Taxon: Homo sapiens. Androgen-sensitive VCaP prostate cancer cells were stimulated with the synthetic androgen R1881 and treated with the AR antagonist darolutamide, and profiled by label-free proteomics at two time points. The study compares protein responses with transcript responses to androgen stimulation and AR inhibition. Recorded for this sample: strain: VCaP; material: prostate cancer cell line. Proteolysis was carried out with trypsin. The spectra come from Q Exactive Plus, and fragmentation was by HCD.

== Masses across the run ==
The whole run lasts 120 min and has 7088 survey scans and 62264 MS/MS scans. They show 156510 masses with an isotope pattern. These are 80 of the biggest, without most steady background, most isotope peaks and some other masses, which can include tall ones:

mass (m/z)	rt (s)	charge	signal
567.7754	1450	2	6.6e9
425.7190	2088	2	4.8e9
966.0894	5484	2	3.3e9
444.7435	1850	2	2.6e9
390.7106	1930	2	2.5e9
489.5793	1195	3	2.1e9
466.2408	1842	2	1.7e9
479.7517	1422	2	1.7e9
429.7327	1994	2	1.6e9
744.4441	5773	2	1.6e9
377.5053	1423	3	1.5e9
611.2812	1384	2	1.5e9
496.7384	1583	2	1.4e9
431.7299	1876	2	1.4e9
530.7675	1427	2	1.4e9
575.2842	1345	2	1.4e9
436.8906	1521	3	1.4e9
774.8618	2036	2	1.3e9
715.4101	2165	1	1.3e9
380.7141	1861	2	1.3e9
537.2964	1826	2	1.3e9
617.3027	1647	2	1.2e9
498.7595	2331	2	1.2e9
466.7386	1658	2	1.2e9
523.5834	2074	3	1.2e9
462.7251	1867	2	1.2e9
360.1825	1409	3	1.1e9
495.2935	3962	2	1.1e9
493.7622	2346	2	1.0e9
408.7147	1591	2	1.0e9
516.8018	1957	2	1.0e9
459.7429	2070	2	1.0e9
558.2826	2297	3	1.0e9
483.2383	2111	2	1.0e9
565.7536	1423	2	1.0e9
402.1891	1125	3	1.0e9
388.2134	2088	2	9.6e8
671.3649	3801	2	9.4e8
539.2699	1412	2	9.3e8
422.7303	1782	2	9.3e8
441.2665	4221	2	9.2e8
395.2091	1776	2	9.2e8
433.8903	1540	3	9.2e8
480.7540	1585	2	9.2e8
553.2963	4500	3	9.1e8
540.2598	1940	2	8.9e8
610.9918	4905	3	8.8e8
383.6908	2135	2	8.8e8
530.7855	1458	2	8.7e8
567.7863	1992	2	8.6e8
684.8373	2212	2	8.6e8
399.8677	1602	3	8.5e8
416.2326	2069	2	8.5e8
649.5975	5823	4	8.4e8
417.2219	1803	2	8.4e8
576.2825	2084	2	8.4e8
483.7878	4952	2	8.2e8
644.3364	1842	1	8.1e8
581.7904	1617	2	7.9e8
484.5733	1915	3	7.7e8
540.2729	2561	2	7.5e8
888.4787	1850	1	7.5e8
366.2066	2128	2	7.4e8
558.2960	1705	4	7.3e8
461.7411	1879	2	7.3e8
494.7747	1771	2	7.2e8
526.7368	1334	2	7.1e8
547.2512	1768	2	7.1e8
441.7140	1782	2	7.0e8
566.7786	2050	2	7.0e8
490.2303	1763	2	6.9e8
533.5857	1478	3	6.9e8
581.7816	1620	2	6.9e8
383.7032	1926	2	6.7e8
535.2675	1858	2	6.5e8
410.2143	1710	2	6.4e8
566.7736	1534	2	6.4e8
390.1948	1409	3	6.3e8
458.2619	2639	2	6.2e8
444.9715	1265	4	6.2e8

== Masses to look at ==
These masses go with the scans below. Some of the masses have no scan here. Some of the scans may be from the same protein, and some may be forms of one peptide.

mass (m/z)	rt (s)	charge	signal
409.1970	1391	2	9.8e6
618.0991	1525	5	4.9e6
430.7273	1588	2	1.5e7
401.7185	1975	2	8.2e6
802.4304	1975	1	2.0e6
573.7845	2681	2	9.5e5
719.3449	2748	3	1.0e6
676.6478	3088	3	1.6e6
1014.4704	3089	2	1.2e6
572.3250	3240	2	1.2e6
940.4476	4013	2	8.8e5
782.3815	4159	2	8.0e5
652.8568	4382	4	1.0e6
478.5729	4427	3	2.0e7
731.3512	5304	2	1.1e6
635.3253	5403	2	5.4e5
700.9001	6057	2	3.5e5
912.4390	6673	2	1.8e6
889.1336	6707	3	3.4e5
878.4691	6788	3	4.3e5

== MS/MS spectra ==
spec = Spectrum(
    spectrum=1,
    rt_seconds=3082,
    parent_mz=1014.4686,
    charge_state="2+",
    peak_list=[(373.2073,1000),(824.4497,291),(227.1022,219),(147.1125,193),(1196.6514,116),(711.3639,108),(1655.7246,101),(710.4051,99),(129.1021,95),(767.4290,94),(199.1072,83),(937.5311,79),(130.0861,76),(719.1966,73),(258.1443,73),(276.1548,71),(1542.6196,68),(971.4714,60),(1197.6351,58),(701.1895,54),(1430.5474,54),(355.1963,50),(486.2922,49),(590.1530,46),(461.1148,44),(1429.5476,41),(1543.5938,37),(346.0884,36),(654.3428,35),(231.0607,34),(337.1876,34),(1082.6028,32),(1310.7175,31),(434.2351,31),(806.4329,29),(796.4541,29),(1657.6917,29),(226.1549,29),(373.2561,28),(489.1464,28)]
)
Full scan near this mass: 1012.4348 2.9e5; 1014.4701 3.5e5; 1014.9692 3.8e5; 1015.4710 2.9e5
Putative IDs: {"DDDDEEIGGPKEELIPEK": "firm"}
From: N-alpha-acetyltransferase 15, NatA auxiliary subunit (NAA15, Q9BXJ9)
Peak labels:
y1	147.11
y2	276.15
y3	373.21
y4	486.29
y9	1082.60
y11	1196.65
b2	231.06
b3	346.09
b4	461.11
b5	590.15
b6	719.20
b13	1429.55
b15	1655.72
y1-H2O	129.10
y1-NH3	130.09
y2-H2O	258.14
y3-H2O	355.20
y6-H2O	710.41
b6-H2O	701.19
internal-PE-CO	199.11
internal-PK	226.15
internal-PE	227.10
internal-DDEE	489.15
b13 13C	1430.55

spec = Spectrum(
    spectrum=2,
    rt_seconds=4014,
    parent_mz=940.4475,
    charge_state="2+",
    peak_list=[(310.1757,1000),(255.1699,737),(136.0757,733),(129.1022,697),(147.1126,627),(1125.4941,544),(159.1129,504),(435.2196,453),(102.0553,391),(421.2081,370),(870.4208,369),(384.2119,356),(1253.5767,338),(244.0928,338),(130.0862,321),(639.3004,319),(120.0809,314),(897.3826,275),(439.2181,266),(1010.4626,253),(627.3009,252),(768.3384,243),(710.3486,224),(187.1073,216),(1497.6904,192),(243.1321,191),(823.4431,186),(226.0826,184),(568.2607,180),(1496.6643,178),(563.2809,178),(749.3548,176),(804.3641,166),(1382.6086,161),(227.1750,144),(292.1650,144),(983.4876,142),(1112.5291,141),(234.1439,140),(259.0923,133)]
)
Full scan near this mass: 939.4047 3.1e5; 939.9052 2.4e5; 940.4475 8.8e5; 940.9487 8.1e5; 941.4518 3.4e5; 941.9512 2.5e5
Putative IDs: {"(+27.99)-ILENEKDLEEAEEYK": "good"}
From: Tubulin-specific chaperone A (TBCA, O75347)
Peak labels:
y1	147.11
y2	310.18
y3	439.22
y4	568.26
y5	639.30
y6	768.34
y7	897.38
y8	1010.46
y9	1125.49
y10	1253.58
y12	1496.66
b2	255.17
b3	384.21
b5	627.30
b7	870.42
y1-H2O	129.10
y1-NH3	130.09
y2-H2O	292.17
y3-H2O	421.21
y13-H2O^2+	804.36
a2	227.18
internal-EN-H2O	226.08
internal-LE	243.13
internal-EN	244.09
internal-EE	259.09
Imm-E	102.06
Imm-Y	136.08

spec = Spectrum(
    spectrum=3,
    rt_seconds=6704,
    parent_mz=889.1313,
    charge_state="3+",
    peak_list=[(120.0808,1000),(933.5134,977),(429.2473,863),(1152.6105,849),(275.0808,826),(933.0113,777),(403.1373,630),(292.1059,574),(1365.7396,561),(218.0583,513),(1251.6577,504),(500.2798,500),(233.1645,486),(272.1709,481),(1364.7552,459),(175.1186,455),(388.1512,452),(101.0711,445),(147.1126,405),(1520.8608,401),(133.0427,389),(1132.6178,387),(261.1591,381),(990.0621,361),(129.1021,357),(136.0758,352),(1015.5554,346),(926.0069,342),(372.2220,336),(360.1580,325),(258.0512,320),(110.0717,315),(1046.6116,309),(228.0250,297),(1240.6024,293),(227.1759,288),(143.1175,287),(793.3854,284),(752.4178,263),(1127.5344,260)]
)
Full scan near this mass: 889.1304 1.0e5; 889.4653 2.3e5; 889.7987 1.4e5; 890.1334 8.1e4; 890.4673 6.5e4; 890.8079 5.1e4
Putative IDs: {"C(+57.02)GGQGDLLSGSLGVLVHW(+31.99)ALLAGPQK": "speculative"}
From: ATP-dependent (S)-NAD(P)H-hydrate dehydratase (NAXD, Q8IW45), if the peptide is right
Peak labels:
y1	147.11
y3	372.22
y4	429.25
y5	500.28
y9	1015.56
y10	1152.61
y12	1364.76
y14	1520.86
y18^2+	933.01
b2	218.06
b3	275.08
b4	403.14
y1-H2O	129.10
y14-NH3^2+	752.42
a1	133.04
internal-LL	227.18
Imm-Q	101.07
Imm-H	110.07
y18^2+ 13C	933.51

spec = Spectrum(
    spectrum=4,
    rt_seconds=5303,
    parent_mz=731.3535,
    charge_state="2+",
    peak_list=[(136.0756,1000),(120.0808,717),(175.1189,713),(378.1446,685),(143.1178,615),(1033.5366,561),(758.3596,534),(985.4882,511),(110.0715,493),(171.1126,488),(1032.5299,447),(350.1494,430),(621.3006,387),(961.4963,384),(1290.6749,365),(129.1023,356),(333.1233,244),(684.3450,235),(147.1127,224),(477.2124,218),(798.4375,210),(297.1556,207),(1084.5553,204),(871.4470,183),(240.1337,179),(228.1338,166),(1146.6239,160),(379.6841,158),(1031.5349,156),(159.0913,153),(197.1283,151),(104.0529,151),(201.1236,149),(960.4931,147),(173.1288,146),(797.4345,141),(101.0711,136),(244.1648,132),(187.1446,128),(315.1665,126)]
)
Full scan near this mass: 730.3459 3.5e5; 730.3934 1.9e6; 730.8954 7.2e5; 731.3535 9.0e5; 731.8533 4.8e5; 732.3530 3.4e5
Putative IDs: {"(+27.99)-WYVNLHSLMDR": "good"}
From: Endonuclease domain-containing 1 protein (ENDOD1, O94919)
Peak labels:
y1	175.12
y5	621.30
y6	758.36
y6^2+	379.68
y7	871.45
y8	985.49
y9	1084.56
b2	378.14
b3	477.21
a2	350.15
internal-SL-CO	173.13
internal-SL	201.12
internal-NL	228.13
Imm-M	104.05
Imm-H	110.07
Imm-Y	136.08
Imm-W	159.09

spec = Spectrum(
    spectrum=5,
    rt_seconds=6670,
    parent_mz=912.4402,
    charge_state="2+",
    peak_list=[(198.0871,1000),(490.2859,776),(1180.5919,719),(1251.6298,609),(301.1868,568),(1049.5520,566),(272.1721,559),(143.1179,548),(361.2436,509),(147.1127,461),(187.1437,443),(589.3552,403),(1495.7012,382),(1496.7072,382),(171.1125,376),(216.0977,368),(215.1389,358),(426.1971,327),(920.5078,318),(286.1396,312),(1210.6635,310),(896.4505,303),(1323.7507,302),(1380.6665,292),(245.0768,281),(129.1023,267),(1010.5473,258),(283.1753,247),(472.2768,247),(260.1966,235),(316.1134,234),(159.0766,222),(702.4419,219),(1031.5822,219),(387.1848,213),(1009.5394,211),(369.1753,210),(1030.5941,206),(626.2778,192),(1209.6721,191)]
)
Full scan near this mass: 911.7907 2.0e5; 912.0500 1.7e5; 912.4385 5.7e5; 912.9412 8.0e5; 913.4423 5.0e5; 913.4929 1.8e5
Putative IDs: {"GTGLDEAMEW(+31.99)LVETLK": "good"}
From: ADP-ribosylation factor-like protein 1 (ARL1, P40616)
Peak labels:
y1	147.11
y2	260.20
y3	361.24
y4	490.29
y5	589.36
y6	702.44
y7	920.51
y8	1049.55
y9	1180.59
y10	1251.63
y11	1380.67
y12	1495.70
b2	159.08
b3	216.10
y1-H2O	129.10
y4-H2O	472.28
b3-H2O	198.09
b5-H2O	426.20
b7-H2O	626.28
internal-GL-CO	143.12
internal-GL	171.11
internal-TL-CO	187.14
internal-TL	215.14
internal-DE	245.08
internal-GLD	286.14
internal-DEA	316.11
internal-TGLD	387.18
y12 13C	1496.71

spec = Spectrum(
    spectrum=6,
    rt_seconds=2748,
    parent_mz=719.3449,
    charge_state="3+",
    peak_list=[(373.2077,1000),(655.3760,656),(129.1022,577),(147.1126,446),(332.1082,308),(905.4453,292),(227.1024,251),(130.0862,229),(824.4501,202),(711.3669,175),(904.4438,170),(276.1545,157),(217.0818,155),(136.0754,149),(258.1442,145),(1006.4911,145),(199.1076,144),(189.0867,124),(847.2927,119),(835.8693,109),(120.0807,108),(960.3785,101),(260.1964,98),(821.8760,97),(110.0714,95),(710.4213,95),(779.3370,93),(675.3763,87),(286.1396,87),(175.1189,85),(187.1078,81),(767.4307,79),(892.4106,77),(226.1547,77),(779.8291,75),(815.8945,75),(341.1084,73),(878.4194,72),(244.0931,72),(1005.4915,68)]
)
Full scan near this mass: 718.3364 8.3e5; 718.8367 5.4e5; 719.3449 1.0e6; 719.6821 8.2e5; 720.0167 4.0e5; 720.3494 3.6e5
Relative to scan 1, the neutral mass is about 128.09 Da heavier. Shared peaks include that scan's y1, y2 and y3. Moved by the same mass: scan 1's b6 to 847.29 (b7 here).
Putative IDs: {"KDDDDEEIGGPKEELIPEK": "good"}
From: N-alpha-acetyltransferase 15, NatA auxiliary subunit (NAA15, Q9BXJ9)
Peak labels:
y1	147.11
y2	276.15
y3	373.21
y3^2+	187.11
y12^2+	655.38
b7	847.29
b8	960.38
b14^2+	779.34
b15^2+	835.87
b16^2+	892.41
y1-H2O	129.10
y1-NH3	130.09
y2-H2O	258.14
b2-NH3	227.10
internal-PK	226.15

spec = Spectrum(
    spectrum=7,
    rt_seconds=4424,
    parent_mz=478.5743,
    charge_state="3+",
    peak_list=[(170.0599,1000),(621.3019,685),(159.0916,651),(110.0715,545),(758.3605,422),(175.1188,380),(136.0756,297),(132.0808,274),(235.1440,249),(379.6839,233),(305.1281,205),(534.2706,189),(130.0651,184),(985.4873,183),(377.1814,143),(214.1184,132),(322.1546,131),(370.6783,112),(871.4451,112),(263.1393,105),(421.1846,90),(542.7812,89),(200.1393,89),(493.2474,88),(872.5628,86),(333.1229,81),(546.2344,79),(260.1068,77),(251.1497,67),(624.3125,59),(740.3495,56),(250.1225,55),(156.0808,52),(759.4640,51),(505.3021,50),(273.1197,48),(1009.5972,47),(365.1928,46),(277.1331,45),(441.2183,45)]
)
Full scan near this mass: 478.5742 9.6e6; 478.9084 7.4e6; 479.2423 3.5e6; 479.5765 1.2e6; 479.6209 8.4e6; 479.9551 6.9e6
Relative to scan 4, the neutral mass is about 27.99 Da lighter. Recurring here: that scan's y1, y5, y6, y6^2+, y7 and y8.
Putative IDs: {"WYVNLHSLMDR": "firm"}
From: Endonuclease domain-containing 1 protein (ENDOD1, O94919)
Peak labels:
y1	175.12
y3	421.18
y4	534.27
y5	621.30
y6	758.36
y6^2+	379.68
y7	871.45
y8	985.49
y8^2+	493.25
y9^2+	542.78
y10^2+	624.31
y2-NH3	273.12
y6-H2O	740.35
y6-H2O^2+	370.68
b4-NH3	546.23
a2	322.15
internal-VN	214.12
internal-YV-CO	235.14
internal-LH	251.15
internal-YV	263.14
internal-NLH	365.19
internal-YVN	377.18
Imm-H	110.07
Imm-Y	136.08
Imm-W	159.09

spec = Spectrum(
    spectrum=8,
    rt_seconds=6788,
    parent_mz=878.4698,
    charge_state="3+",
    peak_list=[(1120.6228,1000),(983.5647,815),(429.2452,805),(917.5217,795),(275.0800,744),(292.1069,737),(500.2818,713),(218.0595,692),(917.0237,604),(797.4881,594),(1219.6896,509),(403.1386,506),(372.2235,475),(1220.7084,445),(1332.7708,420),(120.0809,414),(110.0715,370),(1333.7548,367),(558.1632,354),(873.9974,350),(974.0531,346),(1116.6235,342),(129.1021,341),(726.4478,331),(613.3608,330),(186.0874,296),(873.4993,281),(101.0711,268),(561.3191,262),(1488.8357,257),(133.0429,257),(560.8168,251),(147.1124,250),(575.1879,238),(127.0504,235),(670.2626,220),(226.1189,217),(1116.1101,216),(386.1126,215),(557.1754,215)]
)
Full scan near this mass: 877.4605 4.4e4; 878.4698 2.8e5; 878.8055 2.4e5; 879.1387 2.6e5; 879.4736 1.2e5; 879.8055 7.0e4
Putative IDs: {"C(+57.02)GGQGDLLSGSLGVLVHWALLAGPQK": "firm"}
From: ATP-dependent (S)-NAD(P)H-hydrate dehydratase (NAXD, Q8IW45)
Peak labels:
y1	147.11
y3	372.22
y4	429.25
y5	500.28
y6	613.36
y7	726.45
y8	797.49
y9	983.56
y10	1120.62
y10^2+	560.82
y11	1219.69
y12	1332.77
y17^2+	873.50
y18^2+	917.02
b2	218.06
b3	275.08
b4	403.14
b6	575.19
y1-H2O	129.10
b4-NH3	386.11
b6-H2O	557.18
b6-NH3	558.16
b7-H2O	670.26
a1	133.04
internal-GQ	186.09
internal-PQ	226.12
Imm-Q	101.07
Imm-H	110.07
y10^2+ 13C	561.32
y17^2+ 13C	874.00
y18^2+ 13C	917.52

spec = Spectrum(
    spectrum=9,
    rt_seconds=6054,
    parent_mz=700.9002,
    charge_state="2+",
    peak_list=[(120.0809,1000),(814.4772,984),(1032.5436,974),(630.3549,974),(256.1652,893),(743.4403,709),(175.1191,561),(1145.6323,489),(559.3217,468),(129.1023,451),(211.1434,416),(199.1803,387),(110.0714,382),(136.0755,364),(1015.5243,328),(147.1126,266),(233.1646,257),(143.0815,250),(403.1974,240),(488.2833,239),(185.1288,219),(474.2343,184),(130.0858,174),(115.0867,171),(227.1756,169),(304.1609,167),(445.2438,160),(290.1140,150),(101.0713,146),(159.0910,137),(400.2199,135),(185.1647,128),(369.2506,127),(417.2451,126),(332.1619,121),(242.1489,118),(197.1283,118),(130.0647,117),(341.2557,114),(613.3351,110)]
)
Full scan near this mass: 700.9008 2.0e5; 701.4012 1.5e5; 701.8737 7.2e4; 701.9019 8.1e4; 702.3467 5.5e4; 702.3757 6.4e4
Putative IDs: {"AALLW(+31.99)ALAAALER": "good"}
From: Aldehyde dehydrogenase family 16 member A1 (ALDH16A1, Q8IZ83)
Peak labels:
y1	175.12
y2	304.16
y3	417.25
y4	488.28
y5	559.32
y6	630.35
y7	743.44
y8	814.48
y9	1032.54
y10	1145.63
b2	143.08
b3	256.17
b4	369.25
y3-NH3	400.22
y6-NH3	613.34
y9-NH3	1015.52
a2	115.09
a4	341.26
internal-AL	185.13
internal-LL-CO	199.18
internal-LL	227.18
internal-W(+31.99)A	290.11
internal-LW(+31.99)	332.16
internal-LW(+31.99)A	403.20
internal-LLW(+31.99)	445.24
internal-W(+31.99)ALA	474.23
Imm-W	159.09

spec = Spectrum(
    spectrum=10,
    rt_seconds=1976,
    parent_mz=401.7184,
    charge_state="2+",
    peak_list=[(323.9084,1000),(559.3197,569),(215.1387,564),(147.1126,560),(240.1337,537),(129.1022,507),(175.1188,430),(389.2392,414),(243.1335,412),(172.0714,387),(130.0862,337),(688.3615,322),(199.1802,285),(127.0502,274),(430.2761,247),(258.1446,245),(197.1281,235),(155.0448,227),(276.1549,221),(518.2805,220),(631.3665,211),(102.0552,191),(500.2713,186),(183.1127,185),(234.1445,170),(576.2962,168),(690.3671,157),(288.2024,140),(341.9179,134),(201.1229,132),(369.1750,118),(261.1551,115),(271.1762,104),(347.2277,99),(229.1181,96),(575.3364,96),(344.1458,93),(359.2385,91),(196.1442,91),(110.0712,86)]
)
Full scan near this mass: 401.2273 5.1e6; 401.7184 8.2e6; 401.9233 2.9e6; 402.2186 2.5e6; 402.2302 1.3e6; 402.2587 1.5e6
Putative IDs: {"GNLELEK": "firm"}
From: Intersectin-1 (ITSN1, Q15811)
Peak labels:
y1	147.11
y2	276.15
y3	389.24
y4	518.28
y5	631.37
b2	172.07
y1-H2O	129.10
y1-NH3	130.09
y2-H2O	258.14
y4-H2O	500.27
b2-NH3	155.04
Imm-E	102.06
Apparently also in the isolation window: LEEAALR (2+, m/z 401.23): y1 175.12, b2 243.13, y2 288.20, y3 359.24, y4 430.28, y5 559.32, y6 688.36

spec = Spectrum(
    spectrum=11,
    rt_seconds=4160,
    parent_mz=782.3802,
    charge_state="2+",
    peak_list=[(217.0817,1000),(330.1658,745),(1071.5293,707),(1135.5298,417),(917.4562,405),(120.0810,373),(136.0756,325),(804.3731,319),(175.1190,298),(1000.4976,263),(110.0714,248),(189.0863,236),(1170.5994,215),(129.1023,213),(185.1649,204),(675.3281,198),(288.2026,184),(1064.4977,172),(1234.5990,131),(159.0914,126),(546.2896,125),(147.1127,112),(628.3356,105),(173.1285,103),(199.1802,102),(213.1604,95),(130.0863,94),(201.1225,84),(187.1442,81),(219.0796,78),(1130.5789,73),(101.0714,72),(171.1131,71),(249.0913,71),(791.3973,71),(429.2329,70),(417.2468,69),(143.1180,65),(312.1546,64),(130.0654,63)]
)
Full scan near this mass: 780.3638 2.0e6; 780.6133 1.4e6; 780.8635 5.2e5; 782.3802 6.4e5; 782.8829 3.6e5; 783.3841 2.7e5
Putative IDs: {"SELVAM(+15.99)LEEEELR": "firm"}
From: ADP-ribosylation factor-like protein 1 (ARL1, P40616)
Peak labels:
y1	175.12
y2	288.20
y3	417.25
y4	546.29
y5	675.33
y6	804.37
y7	917.46
y8	1064.50
y9	1135.53
y10	1234.60
b2	217.08
b3	330.17
b4	429.23
y8-CH4SO	1000.50
y9-CH4SO	1071.53
y10-CH4SO	1170.60
b3-H2O	312.15
a2	189.09
internal-VA-CO	143.12
internal-VA	171.11
internal-LV-CO	185.16
internal-LV	213.16
internal-AM(+15.99)	219.08

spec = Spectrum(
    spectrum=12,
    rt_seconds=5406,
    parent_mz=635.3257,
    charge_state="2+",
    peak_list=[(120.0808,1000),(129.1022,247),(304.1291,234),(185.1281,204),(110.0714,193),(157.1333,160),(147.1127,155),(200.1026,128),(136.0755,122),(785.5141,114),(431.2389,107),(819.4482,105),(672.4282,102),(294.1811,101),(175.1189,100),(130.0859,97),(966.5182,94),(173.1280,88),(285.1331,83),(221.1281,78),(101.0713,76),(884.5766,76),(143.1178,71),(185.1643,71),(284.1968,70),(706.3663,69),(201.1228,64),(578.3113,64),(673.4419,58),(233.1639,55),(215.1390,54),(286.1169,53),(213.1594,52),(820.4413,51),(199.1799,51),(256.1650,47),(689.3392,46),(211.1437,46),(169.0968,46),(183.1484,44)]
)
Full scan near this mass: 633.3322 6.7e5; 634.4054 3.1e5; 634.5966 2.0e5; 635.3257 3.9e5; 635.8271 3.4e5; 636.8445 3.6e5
Putative IDs: {"(+27.99)-QFFLQFHFK": "good"}
From: Splicing factor 3A subunit 2 (SF3A2, Q15428)
Peak labels:
y1	147.11
y2	294.18
y3	431.24
y4	578.31
y5	706.37
y6	819.45
y7	966.52
b2	304.13
y1-H2O	129.10
y1-NH3	130.09
y5-NH3	689.34
b2-H2O	286.12
internal-FH	285.13
Imm-Q	101.07
Imm-H	110.07
Imm-F	120.08

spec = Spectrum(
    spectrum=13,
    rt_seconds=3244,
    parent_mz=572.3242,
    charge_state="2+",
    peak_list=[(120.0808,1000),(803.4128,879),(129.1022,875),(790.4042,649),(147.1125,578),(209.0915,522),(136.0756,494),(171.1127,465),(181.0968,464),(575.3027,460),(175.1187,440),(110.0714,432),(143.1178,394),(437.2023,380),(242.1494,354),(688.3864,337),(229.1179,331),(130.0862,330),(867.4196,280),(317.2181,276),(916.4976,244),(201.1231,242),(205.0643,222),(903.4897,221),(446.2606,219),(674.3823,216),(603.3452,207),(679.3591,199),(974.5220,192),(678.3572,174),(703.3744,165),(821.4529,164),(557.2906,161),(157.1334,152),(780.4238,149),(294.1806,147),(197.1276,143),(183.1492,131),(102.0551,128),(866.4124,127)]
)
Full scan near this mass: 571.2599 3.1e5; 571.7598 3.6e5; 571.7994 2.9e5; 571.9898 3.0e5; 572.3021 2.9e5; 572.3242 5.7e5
Putative IDs: {"KPKKEDSSPK": "tentative", "TVSSSKIFFK": "speculative"}
The fragments do not clearly separate these candidates.
From: Adipocyte enhancer-binding protein 1 (AEBP1, Q8IUX7), if the peptide is right
Peak labels for the first candidate:
y1	147.11
y7	790.40
y1-H2O	129.10
y1-NH3	130.09
Imm-E	102.06
Apparently also in the isolation window: EPIDIEEGIK (2+, m/z 571.80): y3 317.22, y4 446.26, y5 575.30, y6 688.39, y7 803.41, y8 916.50

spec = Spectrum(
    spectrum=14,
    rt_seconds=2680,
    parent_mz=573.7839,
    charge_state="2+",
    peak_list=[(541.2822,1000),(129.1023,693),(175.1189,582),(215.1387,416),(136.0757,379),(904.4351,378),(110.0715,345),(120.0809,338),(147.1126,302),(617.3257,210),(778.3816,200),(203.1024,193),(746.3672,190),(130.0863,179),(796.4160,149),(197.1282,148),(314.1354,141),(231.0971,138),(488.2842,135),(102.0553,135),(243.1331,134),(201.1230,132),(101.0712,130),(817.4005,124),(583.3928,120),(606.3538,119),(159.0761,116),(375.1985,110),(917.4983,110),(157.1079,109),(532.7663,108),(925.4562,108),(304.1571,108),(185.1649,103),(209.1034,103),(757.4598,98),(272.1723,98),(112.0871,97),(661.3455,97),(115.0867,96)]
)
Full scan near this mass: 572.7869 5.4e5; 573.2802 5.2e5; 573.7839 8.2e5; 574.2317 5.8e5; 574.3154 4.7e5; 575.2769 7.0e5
Putative IDs: {"ELSAEEIAER": "firm"}
From: Protein RIC-3 (RIC3, Q7Z5B4)
Peak labels:
y1	175.12
y3	375.20
y4	488.28
y5	617.33
y6	746.37
y7	817.40
y8	904.44
b2	243.13
y1-H2O	157.11
a1	102.06
a2	215.14
Imm-R-NH3	112.09

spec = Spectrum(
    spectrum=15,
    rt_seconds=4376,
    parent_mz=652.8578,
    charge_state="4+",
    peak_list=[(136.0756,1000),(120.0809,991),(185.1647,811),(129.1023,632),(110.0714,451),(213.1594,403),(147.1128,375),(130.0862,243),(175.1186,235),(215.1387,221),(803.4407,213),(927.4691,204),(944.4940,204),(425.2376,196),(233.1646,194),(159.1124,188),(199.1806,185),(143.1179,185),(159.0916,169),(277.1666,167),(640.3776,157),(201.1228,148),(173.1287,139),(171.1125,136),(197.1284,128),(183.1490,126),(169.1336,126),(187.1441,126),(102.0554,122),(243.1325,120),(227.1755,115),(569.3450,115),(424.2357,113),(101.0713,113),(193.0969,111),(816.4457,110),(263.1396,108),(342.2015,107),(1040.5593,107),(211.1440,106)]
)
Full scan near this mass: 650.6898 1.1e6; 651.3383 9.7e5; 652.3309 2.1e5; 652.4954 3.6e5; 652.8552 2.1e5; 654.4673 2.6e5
Putative IDs: {"LVEIVGM(+15.99)HDLGVGITLGAHQSIGFK as its M+1 isotope": "tentative"}
From: Very long-chain specific acyl-CoA dehydrogenase, mitochondrial (ACADVL, P49748), if the peptide is right
Peak labels:
y1	147.11
y9	944.49
b2	213.16
b3	342.20
y1-H2O	129.10
y1-NH3	130.09
y9-NH3	927.47
y10-NH3	1040.56
a2	185.16
internal-LG-CO	143.12
internal-LG	171.11
internal-SI-CO	173.13
internal-IT-CO	187.14
internal-IT-H2O	197.13
internal-SI	201.12
internal-IT	215.14
internal-EI	243.13
Imm-Q	101.07
Imm-E	102.06
Imm-H	110.07
Imm-F	120.08

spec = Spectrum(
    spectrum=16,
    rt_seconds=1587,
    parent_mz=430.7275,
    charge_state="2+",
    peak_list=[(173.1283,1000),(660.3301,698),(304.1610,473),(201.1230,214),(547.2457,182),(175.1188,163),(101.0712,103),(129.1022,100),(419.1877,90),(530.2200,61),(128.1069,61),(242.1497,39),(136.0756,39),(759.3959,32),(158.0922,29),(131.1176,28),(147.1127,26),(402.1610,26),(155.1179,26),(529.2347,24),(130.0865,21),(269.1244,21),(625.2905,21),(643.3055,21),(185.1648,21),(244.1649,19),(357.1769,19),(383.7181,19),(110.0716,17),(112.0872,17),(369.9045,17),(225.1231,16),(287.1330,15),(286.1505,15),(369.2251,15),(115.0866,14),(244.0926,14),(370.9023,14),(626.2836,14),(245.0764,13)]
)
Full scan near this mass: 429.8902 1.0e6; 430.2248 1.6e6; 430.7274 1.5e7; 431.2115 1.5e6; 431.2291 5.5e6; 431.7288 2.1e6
Putative IDs: {"TVLQDER": "firm"}
From: Nucleoporin NUP188 (NUP188, Q5SRE5) (or a close relative)
Peak labels:
y1	175.12
y2	304.16
y3	419.19
y4	547.25
y5	660.33
y6	759.40
b2	201.12
y1-NH3	158.09
y2-H2O	286.15
y2-NH3	287.13
y3-NH3	402.16
y4-H2O	529.23
y4-NH3	530.22
y5-NH3	643.31
a2	173.13
internal-LQ	242.15
internal-QD	244.09
internal-DE	245.08
internal-LQD	357.18
Imm-Q	101.07
Imm-R-NH3	112.09

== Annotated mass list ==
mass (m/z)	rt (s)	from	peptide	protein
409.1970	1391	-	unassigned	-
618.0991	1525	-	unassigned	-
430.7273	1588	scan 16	TVLQDER	NUP188 (or a close relative)
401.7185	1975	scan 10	GNLELEK	ITSN1
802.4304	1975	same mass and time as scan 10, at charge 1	GNLELEK	ITSN1
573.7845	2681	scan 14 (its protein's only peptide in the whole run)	ELSAEEIAER	RIC3 (rests on one peptide)
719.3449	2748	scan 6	KDDDDEEIGGPKEELIPEK	NAA15
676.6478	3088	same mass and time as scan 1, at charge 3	DDDDEEIGGPKEELIPEK	NAA15
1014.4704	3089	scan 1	DDDDEEIGGPKEELIPEK	NAA15
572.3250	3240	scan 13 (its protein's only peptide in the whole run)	KPKKEDSSPK (only a guess)	AEBP1, if the peptide is right (rests on one peptide)
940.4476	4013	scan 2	(+27.99)-ILENEKDLEEAEEYK	TBCA
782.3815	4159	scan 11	SELVAM(+15.99)LEEEELR	ARL1
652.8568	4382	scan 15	LVEIVGM(+15.99)HDLGVGITLGAHQSIGFK as its M+1 isotope (uncertain)	ACADVL, if the peptide is right
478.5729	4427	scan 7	WYVNLHSLMDR	ENDOD1
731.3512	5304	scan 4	(+27.99)-WYVNLHSLMDR	ENDOD1
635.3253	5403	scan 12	(+27.99)-QFFLQFHFK	SF3A2
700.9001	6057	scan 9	AALLW(+31.99)ALAAALER	ALDH16A1
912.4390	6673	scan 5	GTGLDEAMEW(+31.99)LVETLK	ARL1
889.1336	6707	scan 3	C(+57.02)GGQGDLLSGSLGVLVHW(+31.99)ALLAGPQK (only a guess)	NAXD, if the peptide is right
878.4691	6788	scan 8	C(+57.02)GGQGDLLSGSLGVLVHWALLAGPQK	NAXD

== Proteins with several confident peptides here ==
- Scans 1 and 6: 2 peptides of N-alpha-acetyltransferase 15, NatA auxiliary subunit (NAA15, Q9BXJ9). These scans cover residues 628-646 of its 866 residues.
- Scans 5 and 11: 2 peptides of ADP-ribosylation factor-like protein 1 (ARL1, P40616). These scans cover residues 105-117 and 163-178 of its 181 residues.